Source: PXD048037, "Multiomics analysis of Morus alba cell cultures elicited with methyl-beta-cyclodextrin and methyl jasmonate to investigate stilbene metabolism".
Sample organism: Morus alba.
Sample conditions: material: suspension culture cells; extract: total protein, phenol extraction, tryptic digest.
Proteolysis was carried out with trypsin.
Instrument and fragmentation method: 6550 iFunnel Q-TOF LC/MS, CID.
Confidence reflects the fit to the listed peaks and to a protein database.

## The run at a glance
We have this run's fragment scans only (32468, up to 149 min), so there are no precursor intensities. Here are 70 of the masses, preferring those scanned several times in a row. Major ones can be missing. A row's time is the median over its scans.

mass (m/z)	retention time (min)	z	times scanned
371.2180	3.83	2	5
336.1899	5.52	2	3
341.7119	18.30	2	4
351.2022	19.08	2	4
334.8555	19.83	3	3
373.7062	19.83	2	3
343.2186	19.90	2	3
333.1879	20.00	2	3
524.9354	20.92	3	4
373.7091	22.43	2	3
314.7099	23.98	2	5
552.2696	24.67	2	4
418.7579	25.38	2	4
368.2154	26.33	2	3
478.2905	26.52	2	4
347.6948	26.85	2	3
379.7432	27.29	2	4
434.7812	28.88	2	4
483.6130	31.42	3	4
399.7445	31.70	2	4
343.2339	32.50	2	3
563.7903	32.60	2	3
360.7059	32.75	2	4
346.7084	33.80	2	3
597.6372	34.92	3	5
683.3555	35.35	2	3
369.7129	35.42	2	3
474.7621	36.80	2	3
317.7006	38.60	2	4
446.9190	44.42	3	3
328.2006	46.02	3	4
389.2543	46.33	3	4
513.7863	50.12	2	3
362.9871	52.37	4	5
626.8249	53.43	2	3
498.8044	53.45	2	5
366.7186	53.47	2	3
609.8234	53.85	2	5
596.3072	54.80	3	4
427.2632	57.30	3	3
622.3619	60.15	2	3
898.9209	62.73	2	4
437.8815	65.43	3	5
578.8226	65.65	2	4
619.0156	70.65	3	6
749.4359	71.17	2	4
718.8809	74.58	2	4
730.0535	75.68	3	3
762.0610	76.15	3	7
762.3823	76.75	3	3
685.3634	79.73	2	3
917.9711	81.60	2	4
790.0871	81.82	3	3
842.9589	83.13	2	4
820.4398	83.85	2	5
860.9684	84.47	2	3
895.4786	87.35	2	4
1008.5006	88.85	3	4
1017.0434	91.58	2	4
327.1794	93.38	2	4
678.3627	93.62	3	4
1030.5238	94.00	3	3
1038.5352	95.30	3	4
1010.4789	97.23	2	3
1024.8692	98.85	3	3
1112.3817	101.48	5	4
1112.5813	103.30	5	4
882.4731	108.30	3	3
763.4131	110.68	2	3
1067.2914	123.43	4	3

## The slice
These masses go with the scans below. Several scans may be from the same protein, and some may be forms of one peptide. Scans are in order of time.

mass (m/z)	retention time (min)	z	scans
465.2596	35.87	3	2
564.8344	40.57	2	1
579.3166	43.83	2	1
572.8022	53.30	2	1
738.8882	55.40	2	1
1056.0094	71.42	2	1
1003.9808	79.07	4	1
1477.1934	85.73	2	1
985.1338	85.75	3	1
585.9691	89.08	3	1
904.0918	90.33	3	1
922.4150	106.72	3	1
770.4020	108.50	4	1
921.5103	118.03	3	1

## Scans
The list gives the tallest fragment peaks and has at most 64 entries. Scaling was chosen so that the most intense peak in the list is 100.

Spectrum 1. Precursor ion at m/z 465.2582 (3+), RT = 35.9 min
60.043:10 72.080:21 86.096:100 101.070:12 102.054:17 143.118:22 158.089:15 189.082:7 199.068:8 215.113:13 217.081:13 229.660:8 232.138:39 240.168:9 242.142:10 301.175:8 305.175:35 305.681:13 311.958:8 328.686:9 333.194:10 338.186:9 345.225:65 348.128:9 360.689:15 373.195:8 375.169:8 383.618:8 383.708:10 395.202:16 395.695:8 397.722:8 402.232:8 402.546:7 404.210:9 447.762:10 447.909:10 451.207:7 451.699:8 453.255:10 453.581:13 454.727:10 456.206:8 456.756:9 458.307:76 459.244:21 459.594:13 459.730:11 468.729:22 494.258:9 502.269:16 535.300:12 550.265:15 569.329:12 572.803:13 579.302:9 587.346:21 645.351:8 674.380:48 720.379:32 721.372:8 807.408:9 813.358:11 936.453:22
Candidate: GIAHGVGQSEILGR (fairly confident)
Protein: DNA damage-inducible protein 1 (L484_023749, W9RCT4, Morus notabilis)
Fragment ions:
60.043 10 imm S
72.080 21 imm V
86.096 100 imm L/I
101.070 12 imm Q
102.054 17 imm E
143.118 22 a2
158.089 15 unassigned
189.082 7 unassigned
199.068 8 unassigned
215.113 13 y2-NH3
217.081 13 internal SE
229.660 8 y4++
232.138 39 y2
240.168 9 unassigned
242.142 10 unassigned
301.175 8 unassigned
305.175 35 unassigned
305.681 13 unassigned
311.958 8 unassigned
328.686 9 y6-H2O++
333.194 10 unassigned
338.186 9 unassigned
345.225 65 y3
348.128 9 unassigned
360.689 15 b8++
373.195 8 unassigned
375.169 8 unassigned
383.618 8 unassigned
383.708 10 unassigned
395.202 16 b9-H2O++
395.695 8 b9-NH3++
397.722 8 unassigned
402.232 8 unassigned
402.546 7 unassigned
404.210 9 b9++
447.762 10 unassigned
447.909 10 unassigned
451.207 7 unassigned
451.699 8 unassigned
453.255 10 unassigned
453.581 13 unassigned
454.727 10 unassigned
456.206 8 unassigned
456.756 9 unassigned
458.307 76 y4
459.244 21 precursor-H2O+++
459.594 13 unassigned
459.730 11 b10-H2O++
468.729 22 b10++
494.258 9 unassigned
502.269 16 unassigned
535.300 12 b6
550.265 15 unassigned
569.329 12 unassigned
572.803 13 b12-H2O++
579.302 9 unassigned
587.346 21 y5
645.351 8 unassigned
674.380 48 y6
720.379 32 b8
721.372 8 unassigned
807.408 9 b9
813.358 11 unassigned
936.453 22 b10

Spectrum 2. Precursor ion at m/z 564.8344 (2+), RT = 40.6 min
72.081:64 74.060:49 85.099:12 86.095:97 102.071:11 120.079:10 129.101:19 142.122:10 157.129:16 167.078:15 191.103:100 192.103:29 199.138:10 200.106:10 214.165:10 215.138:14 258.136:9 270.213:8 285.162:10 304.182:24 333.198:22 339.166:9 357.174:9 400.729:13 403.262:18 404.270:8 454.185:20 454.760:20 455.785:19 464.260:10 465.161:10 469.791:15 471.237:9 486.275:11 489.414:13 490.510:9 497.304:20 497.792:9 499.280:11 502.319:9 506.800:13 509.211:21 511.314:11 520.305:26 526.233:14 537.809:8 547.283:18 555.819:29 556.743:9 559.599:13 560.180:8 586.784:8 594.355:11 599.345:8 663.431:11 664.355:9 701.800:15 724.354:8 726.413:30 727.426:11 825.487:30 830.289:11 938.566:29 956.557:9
Candidate: IKEAGGAVVLTA (confident)
Protein: Large ribosomal subunit protein uL15/eL18 domain-containing protein (L484_000089, W9RTX6, Morus notabilis)
Fragment ions:
72.081 64 imm V
74.060 49 imm T
85.099 12 unassigned
86.095 97 imm L/I
102.071 11 unassigned
120.079 10 unassigned
129.101 19 unassigned
142.122 10 unassigned
157.129 16 unassigned
167.078 15 unassigned
191.103 100 y2
192.103 29 unassigned
199.138 10 unassigned
200.106 10 unassigned
214.165 10 unassigned
215.138 14 internal LT
258.136 9 unassigned
270.213 8 unassigned
285.162 10 unassigned
304.182 24 y3
333.198 22 unassigned
339.166 9 unassigned
357.174 9 unassigned
400.729 13 unassigned
403.262 18 y4
404.270 8 unassigned
454.185 20 unassigned
454.760 20 unassigned
455.785 19 unassigned
464.260 10 unassigned
465.161 10 unassigned
469.791 15 b10++
471.237 9 unassigned
486.275 11 unassigned
489.414 13 unassigned
490.510 9 unassigned
497.304 20 unassigned
497.792 9 unassigned
499.280 11 b5
502.319 9 y5
506.800 13 unassigned
509.211 21 unassigned
511.314 11 b11-H2O++
520.305 26 b11++
526.233 14 unassigned
537.809 8 unassigned
547.283 18 unassigned
555.819 29 precursor-H2O++
556.743 9 unassigned
559.599 13 unassigned
560.180 8 unassigned
586.784 8 unassigned
594.355 11 unassigned
599.345 8 unassigned
663.431 11 unassigned
664.355 9 unassigned
701.800 15 unassigned
724.354 8 unassigned
726.413 30 b8
727.426 11 unassigned
825.487 30 b9
830.289 11 unassigned
938.566 29 b10
956.557 9 unassigned

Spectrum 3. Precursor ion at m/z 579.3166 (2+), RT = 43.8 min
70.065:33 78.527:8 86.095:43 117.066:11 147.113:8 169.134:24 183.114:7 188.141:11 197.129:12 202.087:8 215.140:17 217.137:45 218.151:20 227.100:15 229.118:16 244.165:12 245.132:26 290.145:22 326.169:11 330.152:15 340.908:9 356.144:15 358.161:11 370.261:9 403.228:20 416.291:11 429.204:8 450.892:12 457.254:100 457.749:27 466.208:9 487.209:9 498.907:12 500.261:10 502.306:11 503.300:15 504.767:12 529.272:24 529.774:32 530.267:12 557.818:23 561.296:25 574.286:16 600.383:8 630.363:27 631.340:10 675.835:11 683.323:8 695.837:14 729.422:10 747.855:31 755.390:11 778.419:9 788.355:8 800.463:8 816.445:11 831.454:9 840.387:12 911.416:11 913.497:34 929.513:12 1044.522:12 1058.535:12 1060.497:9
Candidate: LDEAVQVLDR (fairly confident)
Protein: Uncharacterized protein (L484_008900, W9RSV6, Morus notabilis)
Fragment ions:
70.065 33 unassigned
78.527 8 unassigned
86.095 43 imm L/I
117.066 11 unassigned
147.113 8 unassigned
169.134 24 unassigned
183.114 7 unassigned
188.141 11 unassigned
197.129 12 unassigned
202.087 8 unassigned
215.140 17 unassigned
217.137 45 unassigned
218.151 20 unassigned
227.100 15 unassigned
229.118 16 b2
244.165 12 unassigned
245.132 26 unassigned
290.145 22 y2
326.169 11 unassigned
330.152 15 unassigned
340.908 9 unassigned
356.144 15 unassigned
358.161 11 b3
370.261 9 unassigned
403.228 20 y3
416.291 11 unassigned
429.204 8 b4
450.892 12 unassigned
457.254 100 unassigned
457.749 27 unassigned
466.208 9 unassigned
487.209 9 unassigned
498.907 12 unassigned
500.261 10 unassigned
502.306 11 y4
503.300 15 unassigned
504.767 12 unassigned
529.272 24 unassigned
529.774 32 unassigned
530.267 12 unassigned
557.818 23 unassigned
561.296 25 unassigned
574.286 16 unassigned
600.383 8 unassigned
630.363 27 y5
631.340 10 unassigned
675.835 11 unassigned
683.323 8 unassigned
695.837 14 unassigned
729.422 10 y6
747.855 31 unassigned
755.390 11 b7
778.419 9 unassigned
788.355 8 unassigned
800.463 8 y7
816.445 11 unassigned
831.454 9 unassigned
840.387 12 unassigned
911.416 11 unassigned
913.497 34 unassigned
929.513 12 y8
1044.522 12 y9
1058.535 12 unassigned
1060.497 9 unassigned

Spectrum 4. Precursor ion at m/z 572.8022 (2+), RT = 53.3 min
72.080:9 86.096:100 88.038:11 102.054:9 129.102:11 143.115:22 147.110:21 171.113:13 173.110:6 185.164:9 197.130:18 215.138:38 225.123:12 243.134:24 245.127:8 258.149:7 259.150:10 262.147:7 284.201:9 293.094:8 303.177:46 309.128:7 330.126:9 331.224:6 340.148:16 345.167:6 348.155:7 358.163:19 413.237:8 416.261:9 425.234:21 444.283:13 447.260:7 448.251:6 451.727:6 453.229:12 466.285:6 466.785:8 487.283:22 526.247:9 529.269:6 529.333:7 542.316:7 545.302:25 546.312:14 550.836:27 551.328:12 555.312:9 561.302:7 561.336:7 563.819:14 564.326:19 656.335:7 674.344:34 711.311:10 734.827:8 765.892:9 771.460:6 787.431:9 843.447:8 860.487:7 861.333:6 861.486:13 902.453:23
Candidate: EIDLEELGAR (fairly confident)
Protein: TP53RK-binding protein (L484_027533, W9SMK9, Morus notabilis)
Fragment ions:
72.080 9 unassigned
86.096 100 imm L/I
88.038 11 imm D
102.054 9 a1
129.102 11 unassigned
143.115 22 unassigned
147.110 21 unassigned
171.113 13 internal LG
173.110 6 unassigned
185.164 9 unassigned
197.130 18 unassigned
215.138 38 a2
225.123 12 b2-H2O
243.134 24 b2
245.127 8 unassigned
258.149 7 unassigned
259.150 10 unassigned
262.147 7 unassigned
284.201 9 unassigned
293.094 8 unassigned
303.177 46 y3
309.128 7 unassigned
330.126 9 unassigned
331.224 6 unassigned
340.148 16 b3-H2O
345.167 6 unassigned
348.155 7 unassigned
358.163 19 b3
413.237 8 unassigned
416.261 9 y4
425.234 21 unassigned
444.283 13 unassigned
447.260 7 unassigned
448.251 6 unassigned
451.727 6 y8++
453.229 12 b4-H2O
466.285 6 unassigned
466.785 8 unassigned
487.283 22 unassigned
526.247 9 unassigned
529.269 6 unassigned
529.333 7 unassigned
542.316 7 unassigned
545.302 25 y5
546.312 14 unassigned
550.836 27 unassigned
551.328 12 unassigned
555.312 9 unassigned
561.302 7 unassigned
561.336 7 unassigned
563.819 14 unassigned
564.326 19 unassigned
656.335 7 y6-H2O
674.344 34 y6
711.311 10 b6-H2O
734.827 8 unassigned
765.892 9 unassigned
771.460 6 unassigned
787.431 9 y7
843.447 8 unassigned
860.487 7 unassigned
861.333 6 unassigned
861.486 13 unassigned
902.453 23 y8

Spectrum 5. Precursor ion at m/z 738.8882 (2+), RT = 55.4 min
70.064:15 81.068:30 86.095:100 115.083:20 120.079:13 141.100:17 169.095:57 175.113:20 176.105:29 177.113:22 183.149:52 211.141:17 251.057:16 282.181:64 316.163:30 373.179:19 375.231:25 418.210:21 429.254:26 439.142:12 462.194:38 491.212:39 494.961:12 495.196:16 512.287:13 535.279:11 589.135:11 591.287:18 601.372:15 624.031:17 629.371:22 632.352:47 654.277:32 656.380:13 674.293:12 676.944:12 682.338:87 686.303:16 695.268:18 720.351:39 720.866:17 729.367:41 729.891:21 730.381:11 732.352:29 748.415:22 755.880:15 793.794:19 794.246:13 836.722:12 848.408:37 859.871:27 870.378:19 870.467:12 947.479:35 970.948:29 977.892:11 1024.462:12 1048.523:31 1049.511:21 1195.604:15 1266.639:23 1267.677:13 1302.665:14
Candidate: LPAFTVQESESIR (fairly confident); else IPAFTVQESESIR (doubtful)
Protein: Beta-glucosidase 11 (L484_007550, W9SZ74, Morus notabilis)
Fragment ions for the leading candidate:
70.064 15 imm P
81.068 30 unassigned
86.095 100 imm L/I
115.083 20 unassigned
120.079 13 imm F
141.100 17 unassigned
169.095 57 internal PA
175.113 20 unassigned
176.105 29 unassigned
177.113 22 unassigned
183.149 52 a2
211.141 17 b2
251.057 16 unassigned
282.181 64 b3
316.163 30 internal PAF
373.179 19 unassigned
375.231 25 y3
418.210 21 unassigned
429.254 26 b4
439.142 12 unassigned
462.194 38 unassigned
491.212 39 unassigned
494.961 12 unassigned
495.196 16 unassigned
512.287 13 b5-H2O
535.279 11 unassigned
589.135 11 unassigned
591.287 18 unassigned
601.372 15 a6
624.031 17 unassigned
629.371 22 b6
632.352 47 unassigned
654.277 32 unassigned
656.380 13 unassigned
674.293 12 unassigned
676.944 12 unassigned
682.338 87 y12++
686.303 16 unassigned
695.268 18 unassigned
720.351 39 y6
720.866 17 unassigned
729.367 41 unassigned
729.891 21 precursor-H2O++
730.381 11 precursor-NH3++
732.352 29 unassigned
748.415 22 unassigned
755.880 15 unassigned
793.794 19 unassigned
794.246 13 unassigned
836.722 12 unassigned
848.408 37 y7
859.871 27 unassigned
870.378 19 unassigned
870.467 12 unassigned
947.479 35 y8
970.948 29 unassigned
977.892 11 unassigned
1024.462 12 unassigned
1048.523 31 y9
1049.511 21 unassigned
1195.604 15 y10
1266.639 23 y11
1267.677 13 unassigned
1302.665 14 b12

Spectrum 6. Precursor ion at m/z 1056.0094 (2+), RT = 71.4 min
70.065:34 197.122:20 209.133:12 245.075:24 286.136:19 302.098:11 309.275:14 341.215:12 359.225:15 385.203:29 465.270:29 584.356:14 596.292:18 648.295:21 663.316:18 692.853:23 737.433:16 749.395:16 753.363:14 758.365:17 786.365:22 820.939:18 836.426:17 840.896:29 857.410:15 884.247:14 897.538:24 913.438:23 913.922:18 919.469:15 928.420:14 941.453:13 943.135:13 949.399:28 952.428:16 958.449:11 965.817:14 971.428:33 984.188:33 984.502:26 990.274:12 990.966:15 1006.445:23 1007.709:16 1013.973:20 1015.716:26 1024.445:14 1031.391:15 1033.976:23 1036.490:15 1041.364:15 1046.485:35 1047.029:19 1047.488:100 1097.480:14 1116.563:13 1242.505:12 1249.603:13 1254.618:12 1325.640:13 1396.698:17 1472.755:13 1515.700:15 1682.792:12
Candidate: GIDENWAAALEHNPEAFAR (fairly confident)
Protein: DNA damage-inducible protein 1 (L484_023749, W9RCT4, Morus notabilis)
Fragment ions:
70.065 34 imm P
197.122 20 unassigned
209.133 12 unassigned
245.075 24 unassigned
286.136 19 b3
302.098 11 unassigned
309.275 14 unassigned
341.215 12 unassigned
359.225 15 unassigned
385.203 29 unassigned
465.270 29 unassigned
584.356 14 unassigned
596.292 18 unassigned
648.295 21 unassigned
663.316 18 unassigned
692.853 23 unassigned
737.433 16 unassigned
749.395 16 unassigned
753.363 14 unassigned
758.365 17 unassigned
786.365 22 unassigned
820.939 18 unassigned
836.426 17 unassigned
840.896 29 unassigned
857.410 15 unassigned
884.247 14 unassigned
897.538 24 unassigned
913.438 23 y16++
913.922 18 unassigned
919.469 15 unassigned
928.420 14 b9
941.453 13 y8
943.135 13 unassigned
949.399 28 unassigned
952.428 16 unassigned
958.449 11 unassigned
965.817 14 unassigned
971.428 33 unassigned
984.188 33 unassigned
984.502 26 unassigned
990.274 12 unassigned
990.966 15 unassigned
1006.445 23 unassigned
1007.709 16 unassigned
1013.973 20 unassigned
1015.716 26 unassigned
1024.445 14 unassigned
1031.391 15 unassigned
1033.976 23 unassigned
1036.490 15 unassigned
1041.364 15 unassigned
1046.485 35 unassigned
1047.029 19 unassigned
1047.488 100 precursor-NH3++
1097.480 14 unassigned
1116.563 13 unassigned
1242.505 12 unassigned
1249.603 13 unassigned
1254.618 12 y11
1325.640 13 y12
1396.698 17 y13
1472.755 13 unassigned
1515.700 15 unassigned
1682.792 12 unassigned

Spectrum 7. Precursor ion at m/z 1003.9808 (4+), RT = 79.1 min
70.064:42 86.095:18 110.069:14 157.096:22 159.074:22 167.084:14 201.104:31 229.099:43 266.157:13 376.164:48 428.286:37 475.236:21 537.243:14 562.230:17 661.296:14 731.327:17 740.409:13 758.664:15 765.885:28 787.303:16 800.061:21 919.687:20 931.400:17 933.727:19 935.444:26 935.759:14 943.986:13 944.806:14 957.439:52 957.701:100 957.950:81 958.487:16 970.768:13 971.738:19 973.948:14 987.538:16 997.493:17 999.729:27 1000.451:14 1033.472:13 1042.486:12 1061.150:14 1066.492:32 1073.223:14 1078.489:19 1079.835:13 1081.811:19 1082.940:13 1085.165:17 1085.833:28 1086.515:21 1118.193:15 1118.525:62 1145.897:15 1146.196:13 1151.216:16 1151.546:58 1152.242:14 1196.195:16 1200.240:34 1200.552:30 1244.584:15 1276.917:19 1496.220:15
Candidate: DAPMFVVGVNEHEYKPELNVVSNASC(+57.02)TTNC(+57.02)LAPLAK with a potassium ion in place of a proton (+37.956 Da) (unlocalised) (tentative)
Protein: Glyceraldehyde-3-phosphate dehydrogenase (L484_006912, W9SF99, Morus notabilis), if the peptide is right
Fragment ions:
70.064 42 imm P
86.095 18 imm L/I
110.069 14 imm H
157.096 22 unassigned
159.074 22 a2
167.084 14 unassigned
201.104 31 unassigned
229.099 43 unassigned
266.157 13 unassigned
376.164 48 unassigned
428.286 37 y4
475.236 21 unassigned
537.243 14 unassigned
562.230 17 b5
661.296 14 b6
731.327 17 unassigned
740.409 13 unassigned
758.664 15 unassigned
765.885 28 unassigned
787.303 16 unassigned
800.061 21 unassigned
919.687 20 unassigned
931.400 17 unassigned
933.727 19 unassigned
935.444 26 unassigned
935.759 14 unassigned
943.986 13 unassigned
944.806 14 unassigned
957.439 52 unassigned
957.701 100 unassigned
957.950 81 unassigned
958.487 16 unassigned
970.768 13 unassigned
971.738 19 unassigned
973.948 14 unassigned
987.538 16 y9
997.493 17 unassigned
999.729 27 precursor-NH3++++
1000.451 14 unassigned
1033.472 13 unassigned
1042.486 12 unassigned
1061.150 14 unassigned
1066.492 32 unassigned
1073.223 14 unassigned
1078.489 19 unassigned
1079.835 13 unassigned
1081.811 19 unassigned
1082.940 13 unassigned
1085.165 17 y29+++
1085.833 28 unassigned
1086.515 21 unassigned
1118.193 15 y30+++
1118.525 62 unassigned
1145.897 15 unassigned
1146.196 13 unassigned
1151.216 16 y31+++
1151.546 58 y31+++ 13C
1152.242 14 unassigned
1196.195 16 unassigned
1200.240 34 y32+++
1200.552 30 unassigned
1244.584 15 unassigned
1276.917 19 unassigned
1496.220 15 unassigned

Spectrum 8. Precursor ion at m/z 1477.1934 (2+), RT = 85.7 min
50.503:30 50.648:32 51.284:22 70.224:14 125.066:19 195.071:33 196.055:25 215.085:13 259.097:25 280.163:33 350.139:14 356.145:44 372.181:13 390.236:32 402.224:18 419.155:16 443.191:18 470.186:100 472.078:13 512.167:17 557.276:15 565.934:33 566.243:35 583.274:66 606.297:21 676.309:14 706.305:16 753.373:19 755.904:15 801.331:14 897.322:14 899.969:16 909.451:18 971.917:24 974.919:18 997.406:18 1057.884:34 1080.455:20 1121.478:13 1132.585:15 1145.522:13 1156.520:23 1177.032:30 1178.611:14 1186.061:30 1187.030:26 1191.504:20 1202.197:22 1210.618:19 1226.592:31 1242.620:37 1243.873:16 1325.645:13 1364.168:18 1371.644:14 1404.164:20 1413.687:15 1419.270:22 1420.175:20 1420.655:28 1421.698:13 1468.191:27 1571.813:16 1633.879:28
Candidate: NPEEIPWGESGADFVVESTGVFTDKDK (fairly confident)
Protein: Glyceraldehyde-3-phosphate dehydrogenase (L484_006912, W9SF99, Morus notabilis)
Fragment ions:
50.503 30 unassigned
50.648 32 unassigned
51.284 22 unassigned
70.224 14 unassigned
125.066 19 unassigned
195.071 33 unassigned
196.055 25 unassigned
215.085 13 unassigned
259.097 25 unassigned
280.163 33 unassigned
350.139 14 unassigned
356.145 44 internal PEE
372.181 13 unassigned
390.236 32 y3
402.224 18 unassigned
419.155 16 unassigned
443.191 18 unassigned
470.186 100 b4
472.078 13 unassigned
512.167 17 unassigned
557.276 15 unassigned
565.934 33 unassigned
566.243 35 b5-NH3
583.274 66 b5
606.297 21 y5
676.309 14 unassigned
706.305 16 unassigned
753.373 19 y6
755.904 15 unassigned
801.331 14 unassigned
897.322 14 unassigned
899.969 16 unassigned
909.451 18 y8
971.917 24 unassigned
974.919 18 unassigned
997.406 18 unassigned
1057.884 34 unassigned
1080.455 20 unassigned
1121.478 13 b10-H2O
1132.585 15 unassigned
1145.522 13 unassigned
1156.520 23 unassigned
1177.032 30 y22-H2O++
1178.611 14 unassigned
1186.061 30 y22++
1187.030 26 unassigned
1191.504 20 unassigned
1202.197 22 unassigned
1210.618 19 unassigned
1226.592 31 y11
1242.620 37 y23++
1243.873 16 unassigned
1325.645 13 y12
1364.168 18 unassigned
1371.644 14 y25++
1404.164 20 b26++
1413.687 15 unassigned
1419.270 22 unassigned
1420.175 20 y26++
1420.655 28 unassigned
1421.698 13 unassigned
1468.191 27 precursor-H2O++
1571.813 16 y14
1633.879 28 unassigned

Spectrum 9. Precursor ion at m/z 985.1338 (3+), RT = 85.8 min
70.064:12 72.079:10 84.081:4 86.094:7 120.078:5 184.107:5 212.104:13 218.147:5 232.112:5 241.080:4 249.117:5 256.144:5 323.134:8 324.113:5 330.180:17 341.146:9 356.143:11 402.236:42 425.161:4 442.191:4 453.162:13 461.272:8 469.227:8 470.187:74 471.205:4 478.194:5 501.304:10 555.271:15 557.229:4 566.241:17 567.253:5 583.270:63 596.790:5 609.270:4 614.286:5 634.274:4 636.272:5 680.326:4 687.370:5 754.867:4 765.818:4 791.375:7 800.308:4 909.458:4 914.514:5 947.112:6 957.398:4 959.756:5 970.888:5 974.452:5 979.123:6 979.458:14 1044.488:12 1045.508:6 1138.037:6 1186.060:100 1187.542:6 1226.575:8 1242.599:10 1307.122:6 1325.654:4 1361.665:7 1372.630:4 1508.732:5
Same neutral mass as scan 8, at another charge and at about the same time. Recurring here: that scan's b4, b5, y8, y11, y12, y22++ and y23++.
Candidate: NPEEIPWGESGADFVVESTGVFTDKDK (fairly confident)
Protein: Glyceraldehyde-3-phosphate dehydrogenase (L484_006912, W9SF99, Morus notabilis)
Fragment ions:
70.064 12 imm P
72.079 10 imm V
84.081 4 imm K-NH3
86.094 7 imm L/I
120.078 5 imm F
184.107 5 a2
212.104 13 b2
218.147 5 unassigned
232.112 5 unassigned
241.080 4 unassigned
249.117 5 unassigned
256.144 5 unassigned
323.134 8 b3-H2O
324.113 5 b3-NH3
330.180 17 unassigned
341.146 9 b3
356.143 11 internal PEE
402.236 42 unassigned
425.161 4 unassigned
442.191 4 a4
453.162 13 b4-NH3
461.272 8 unassigned
469.227 8 internal PEEI
470.187 74 b4
471.205 4 unassigned
478.194 5 unassigned
501.304 10 unassigned
555.271 15 unassigned
557.229 4 unassigned
566.241 17 b5-NH3
567.253 5 unassigned
583.270 63 b5
596.790 5 unassigned
609.270 4 unassigned
614.286 5 unassigned
634.274 4 unassigned
636.272 5 unassigned
680.326 4 b6
687.370 5 unassigned
754.867 4 unassigned
765.818 4 unassigned
791.375 7 unassigned
800.308 4 unassigned
909.458 4 y8
914.514 5 unassigned
947.112 6 y26+++
957.398 4 unassigned
959.756 5 unassigned
970.888 5 unassigned
974.452 5 unassigned
979.123 6 precursor-H2O+++
979.458 14 precursor-NH3+++
1044.488 12 y20++
1045.508 6 unassigned
1138.037 6 unassigned
1186.060 100 y22++
1187.542 6 unassigned
1226.575 8 y11
1242.599 10 y23++
1307.122 6 y24++
1325.654 4 y12
1361.665 7 unassigned
1372.630 4 unassigned
1508.732 5 unassigned

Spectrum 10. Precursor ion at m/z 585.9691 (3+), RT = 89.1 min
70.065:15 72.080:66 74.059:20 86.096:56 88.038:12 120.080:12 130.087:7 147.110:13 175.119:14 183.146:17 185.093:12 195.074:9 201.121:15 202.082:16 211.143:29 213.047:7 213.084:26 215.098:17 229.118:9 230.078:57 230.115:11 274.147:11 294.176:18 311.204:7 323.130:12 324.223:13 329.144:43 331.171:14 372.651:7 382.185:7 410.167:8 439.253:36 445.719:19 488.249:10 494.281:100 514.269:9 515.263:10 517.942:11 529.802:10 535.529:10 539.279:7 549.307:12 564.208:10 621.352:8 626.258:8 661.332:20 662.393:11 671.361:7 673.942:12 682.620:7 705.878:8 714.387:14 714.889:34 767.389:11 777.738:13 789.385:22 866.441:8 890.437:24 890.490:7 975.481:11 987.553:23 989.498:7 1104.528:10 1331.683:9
Candidate: DNVPLIDVTQFGYFK (confident)
Protein: Large ribosomal subunit protein uL15/eL18 domain-containing protein (L484_000089, W9RTX6, Morus notabilis)
Fragment ions:
70.065 15 imm P
72.080 66 imm V
74.059 20 y1++
86.096 56 imm L/I
88.038 12 a1
120.080 12 imm F
130.087 7 y1-NH3
147.110 13 y1
175.119 14 unassigned
183.146 17 internal PL-CO
185.093 12 unassigned
195.074 9 unassigned
201.121 15 internal VT
202.082 16 a2
211.143 29 internal PL
213.047 7 b2-NH3
213.084 26 unassigned
215.098 17 unassigned
229.118 9 internal ID
230.078 57 b2
230.115 11 unassigned
274.147 11 unassigned
294.176 18 y2
311.204 7 unassigned
323.130 12 unassigned
324.223 13 unassigned
329.144 43 b3
331.171 14 y5++
372.651 7 unassigned
382.185 7 unassigned
410.167 8 unassigned
439.253 36 internal PLID
445.719 19 y7++
488.249 10 unassigned
494.281 100 unassigned
514.269 9 y4
515.263 10 unassigned
517.942 11 unassigned
529.802 10 unassigned
535.529 10 unassigned
539.279 7 b5
549.307 12 unassigned
564.208 10 unassigned
621.352 8 unassigned
626.258 8 unassigned
661.332 20 y5
662.393 11 unassigned
671.361 7 unassigned
673.942 12 unassigned
682.620 7 unassigned
705.878 8 y12-NH3++
714.387 14 y12++
714.889 34 unassigned
767.389 11 b7
777.738 13 unassigned
789.385 22 y6
866.441 8 b8
890.437 24 y7
890.490 7 unassigned
975.481 11 unassigned
987.553 23 unassigned
989.498 7 y8
1104.528 10 y9
1331.683 9 unassigned

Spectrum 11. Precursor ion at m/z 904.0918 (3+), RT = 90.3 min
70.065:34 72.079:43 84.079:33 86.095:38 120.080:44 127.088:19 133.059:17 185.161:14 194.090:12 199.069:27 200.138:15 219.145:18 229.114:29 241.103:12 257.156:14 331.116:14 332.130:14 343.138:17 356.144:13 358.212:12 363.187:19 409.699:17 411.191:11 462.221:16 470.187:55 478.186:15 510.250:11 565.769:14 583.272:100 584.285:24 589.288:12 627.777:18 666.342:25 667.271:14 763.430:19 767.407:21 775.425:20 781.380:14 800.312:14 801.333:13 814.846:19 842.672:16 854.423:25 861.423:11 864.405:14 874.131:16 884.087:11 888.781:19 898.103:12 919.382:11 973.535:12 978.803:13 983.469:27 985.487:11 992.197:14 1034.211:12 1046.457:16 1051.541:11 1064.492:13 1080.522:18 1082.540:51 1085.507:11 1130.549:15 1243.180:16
Compared with scan 8, this peptide measures about 243.12 Da lighter. Recurring here: that scan's b4 and b5. Shifted by that mass: that scan's y5 to 363.187 (y3 here), y6 to 510.250 (y4 here), y8 to 666.342 (y6 here), y11 to 983.469 (y9 here), y12 to 1082.540 (y10 here).
Candidate: NPEEIPWGESGADFVVESTGVFTDK (fairly confident)
Protein: Glyceraldehyde-3-phosphate dehydrogenase (L484_006912, W9SF99, Morus notabilis)
Fragment ions:
70.065 34 imm P
72.079 43 imm V
84.079 33 imm K-NH3
86.095 38 imm L/I
120.080 44 imm F
127.088 19 unassigned
133.059 17 unassigned
185.161 14 unassigned
194.090 12 b2-H2O
199.069 27 unassigned
200.138 15 unassigned
219.145 18 unassigned
229.114 29 unassigned
241.103 12 unassigned
257.156 14 unassigned
331.116 14 unassigned
332.130 14 unassigned
343.138 17 unassigned
356.144 13 internal PEE
358.212 12 unassigned
363.187 19 y3
409.699 17 unassigned
411.191 11 unassigned
462.221 16 unassigned
470.187 55 b4
478.186 15 unassigned
510.250 11 y4
565.769 14 unassigned
583.272 100 b5
584.285 24 unassigned
589.288 12 unassigned
627.777 18 unassigned
666.342 25 y6
667.271 14 unassigned
763.430 19 unassigned
767.407 21 unassigned
775.425 20 unassigned
781.380 14 unassigned
800.312 14 unassigned
801.333 13 unassigned
814.846 19 unassigned
842.672 16 unassigned
854.423 25 y8
861.423 11 unassigned
864.405 14 unassigned
874.131 16 unassigned
884.087 11 unassigned
888.781 19 unassigned
898.103 12 unassigned
919.382 11 unassigned
973.535 12 unassigned
978.803 13 unassigned
983.469 27 y9
985.487 11 unassigned
992.197 14 unassigned
1034.211 12 unassigned
1046.457 16 unassigned
1051.541 11 unassigned
1064.492 13 y20++
1080.522 18 unassigned
1082.540 51 y10
1085.507 11 unassigned
1130.549 15 unassigned
1243.180 16 unassigned

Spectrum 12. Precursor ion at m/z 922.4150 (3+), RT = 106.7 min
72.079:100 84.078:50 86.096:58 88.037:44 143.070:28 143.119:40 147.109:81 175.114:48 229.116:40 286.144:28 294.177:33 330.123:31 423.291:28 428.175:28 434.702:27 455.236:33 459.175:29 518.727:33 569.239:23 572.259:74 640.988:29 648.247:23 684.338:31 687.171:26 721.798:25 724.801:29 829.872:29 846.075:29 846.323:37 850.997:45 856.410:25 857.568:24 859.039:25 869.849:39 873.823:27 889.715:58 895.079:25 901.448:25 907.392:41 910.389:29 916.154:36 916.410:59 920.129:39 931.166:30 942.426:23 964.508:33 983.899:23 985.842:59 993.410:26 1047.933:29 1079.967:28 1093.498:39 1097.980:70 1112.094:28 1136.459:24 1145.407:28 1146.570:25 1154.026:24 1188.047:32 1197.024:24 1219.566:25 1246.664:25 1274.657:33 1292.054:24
Candidate: not identified

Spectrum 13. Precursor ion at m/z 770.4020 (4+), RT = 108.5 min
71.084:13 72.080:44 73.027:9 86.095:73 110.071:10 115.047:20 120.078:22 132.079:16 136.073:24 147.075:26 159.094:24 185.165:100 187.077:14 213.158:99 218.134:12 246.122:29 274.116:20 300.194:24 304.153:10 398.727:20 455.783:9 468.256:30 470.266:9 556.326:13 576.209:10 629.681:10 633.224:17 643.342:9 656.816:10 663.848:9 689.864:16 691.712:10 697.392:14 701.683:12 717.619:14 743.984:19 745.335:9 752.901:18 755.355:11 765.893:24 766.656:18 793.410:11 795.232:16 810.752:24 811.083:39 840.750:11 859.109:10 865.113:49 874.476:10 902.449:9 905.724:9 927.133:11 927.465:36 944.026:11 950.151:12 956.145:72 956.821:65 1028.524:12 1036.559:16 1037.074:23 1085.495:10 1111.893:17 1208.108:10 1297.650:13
Candidate: LVSWYDNEWGYSSRVVDLIVHIAKTQ (fairly confident)
Protein: Glyceraldehyde-3-phosphate dehydrogenase (L484_006912, W9SF99, Morus notabilis)
Fragment ions:
71.084 13 unassigned
72.080 44 imm V
73.027 9 unassigned
86.095 73 imm L/I
110.071 10 imm H
115.047 20 unassigned
120.078 22 unassigned
132.079 16 unassigned
136.073 24 imm Y
147.075 26 y1
159.094 24 imm W
185.165 100 a2
187.077 14 unassigned
213.158 99 b2
218.134 12 unassigned
246.122 29 internal SW-CO
274.116 20 internal SW
300.194 24 b3
304.153 10 unassigned
398.727 20 unassigned
455.783 9 unassigned
468.256 30 b4-H2O
470.266 9 unassigned
556.326 13 unassigned
576.209 10 unassigned
629.681 10 unassigned
633.224 17 unassigned
643.342 9 unassigned
656.816 10 unassigned
663.848 9 unassigned
689.864 16 unassigned
691.712 10 unassigned
697.392 14 y6
701.683 12 unassigned
717.619 14 unassigned
743.984 19 unassigned
745.335 9 unassigned
752.901 18 unassigned
755.355 11 unassigned
765.893 24 precursor-H2O++++
766.656 18 unassigned
793.410 11 unassigned
795.232 16 unassigned
810.752 24 y21+++
811.083 39 y21+++ 13C
840.750 11 unassigned
859.109 10 unassigned
865.113 49 y22+++
874.476 10 unassigned
902.449 9 unassigned
905.724 9 unassigned
927.133 11 y23+++
927.465 36 y23+++ 13C
944.026 11 unassigned
950.151 12 unassigned
956.145 72 y24+++
956.821 65 unassigned
1028.524 12 unassigned
1036.559 16 y18++
1037.074 23 unassigned
1085.495 10 b18++
1111.893 17 unassigned
1208.108 10 unassigned
1297.650 13 unassigned

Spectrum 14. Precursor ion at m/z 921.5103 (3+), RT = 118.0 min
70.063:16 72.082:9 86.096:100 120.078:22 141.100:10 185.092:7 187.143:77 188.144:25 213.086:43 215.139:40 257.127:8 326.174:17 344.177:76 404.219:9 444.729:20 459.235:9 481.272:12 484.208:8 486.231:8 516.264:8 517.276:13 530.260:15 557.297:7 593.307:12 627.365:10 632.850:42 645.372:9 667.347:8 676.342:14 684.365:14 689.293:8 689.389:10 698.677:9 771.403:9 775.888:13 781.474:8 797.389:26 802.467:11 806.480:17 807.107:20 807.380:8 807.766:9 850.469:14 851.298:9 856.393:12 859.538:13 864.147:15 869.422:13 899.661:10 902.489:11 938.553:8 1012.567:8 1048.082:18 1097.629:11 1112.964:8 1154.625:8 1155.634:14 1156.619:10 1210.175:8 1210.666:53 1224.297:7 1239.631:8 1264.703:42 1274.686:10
Candidate: TLEPEVAFLNASLIPDVFPVLAAAHK (tentative)
Protein: TP53RK-binding protein (L484_027533, W9SMK9, Morus notabilis), if the peptide is right
Fragment ions:
70.063 16 imm P
72.082 9 imm V
86.096 100 imm L/I
120.078 22 imm F
141.100 10 unassigned
185.092 7 internal PD-CO
187.143 77 a2
188.144 25 unassigned
213.086 43 internal PD
215.139 40 b2
257.127 8 unassigned
326.174 17 b3-H2O
344.177 76 b3
404.219 9 unassigned
444.729 20 unassigned
459.235 9 unassigned
481.272 12 unassigned
484.208 8 unassigned
486.231 8 unassigned
516.264 8 unassigned
517.276 13 unassigned
530.260 15 unassigned
557.297 7 unassigned
593.307 12 unassigned
627.365 10 unassigned
632.850 42 y12++
645.372 9 unassigned
667.347 8 unassigned
676.342 14 unassigned
684.365 14 unassigned
689.293 8 unassigned
689.389 10 y13++
698.677 9 unassigned
771.403 9 unassigned
775.888 13 unassigned
781.474 8 unassigned
797.389 26 unassigned
802.467 11 unassigned
806.480 17 y8
807.107 20 y23+++
807.380 8 unassigned
807.766 9 unassigned
850.469 14 unassigned
851.298 9 unassigned
856.393 12 unassigned
859.538 13 unassigned
864.147 15 unassigned
869.422 13 b8-H2O
899.661 10 unassigned
902.489 11 unassigned
938.553 8 y18++
1012.567 8 unassigned
1048.082 18 unassigned
1097.629 11 unassigned
1112.964 8 unassigned
1154.625 8 unassigned
1155.634 14 unassigned
1156.619 10 unassigned
1210.175 8 y23++
1210.666 53 unassigned
1224.297 7 unassigned
1239.631 8 unassigned
1264.703 42 y12
1274.686 10 y24++

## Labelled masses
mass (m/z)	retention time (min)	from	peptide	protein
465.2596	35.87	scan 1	GIAHGVGQSEILGR	DNA damage-inducible protein 1 (W9RCT4)
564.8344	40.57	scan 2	IKEAGGAVVLTA	Large ribosomal subunit protein uL15/eL18 domain-containing protein (W9RTX6)
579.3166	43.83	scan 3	LDEAVQVLDR	Uncharacterized protein (W9RSV6)
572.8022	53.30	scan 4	EIDLEELGAR	TP53RK-binding protein (W9SMK9)
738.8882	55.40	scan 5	LPAFTVQESESIR	Beta-glucosidase 11 (W9SZ74)
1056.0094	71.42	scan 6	GIDENWAAALEHNPEAFAR	DNA damage-inducible protein 1 (W9RCT4)
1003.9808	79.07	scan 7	DAPMFVVGVNEHEYKPELNVVSNASC(+57.02)TTNC(+57.02)LAPLAK and a potassium ion in place of a proton (+37.956 Da), position not fixed by the fragments (only a guess)	Glyceraldehyde-3-phosphate dehydrogenase (W9SF99), if the peptide is right
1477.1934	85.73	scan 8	NPEEIPWGESGADFVVESTGVFTDKDK	Glyceraldehyde-3-phosphate dehydrogenase (W9SF99)
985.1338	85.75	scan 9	NPEEIPWGESGADFVVESTGVFTDKDK	Glyceraldehyde-3-phosphate dehydrogenase (W9SF99)
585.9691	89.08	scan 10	DNVPLIDVTQFGYFK	Large ribosomal subunit protein uL15/eL18 domain-containing protein (W9RTX6)
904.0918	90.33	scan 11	NPEEIPWGESGADFVVESTGVFTDK	Glyceraldehyde-3-phosphate dehydrogenase (W9SF99)
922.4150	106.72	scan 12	unknown	-
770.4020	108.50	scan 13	LVSWYDNEWGYSSRVVDLIVHIAKTQ	Glyceraldehyde-3-phosphate dehydrogenase (W9SF99)
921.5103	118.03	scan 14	TLEPEVAFLNASLIPDVFPVLAAAHK (uncertain)	TP53RK-binding protein (W9SMK9), if the peptide is right

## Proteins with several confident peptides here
- Scans 1 and 6: 2 peptides of DNA damage-inducible protein 1 (L484_023749, W9RCT4, Morus notabilis). These scans cover residues 175-193 and 306-319 of its 475 residues.
- Scans 2 and 10: 2 peptides of Large ribosomal subunit protein uL15/eL18 domain-containing protein (L484_000089, W9RTX6, Morus notabilis). These scans cover residues 93-107 and 135-146 of its 146 residues.
- Scans 8, 9, 11 and 13: 3 peptides of Glyceraldehyde-3-phosphate dehydrogenase (L484_006912, W9SF99, Morus notabilis). These scans cover residues 95-121 and 324-349 of its 349 residues. Scan 7 may belong here too.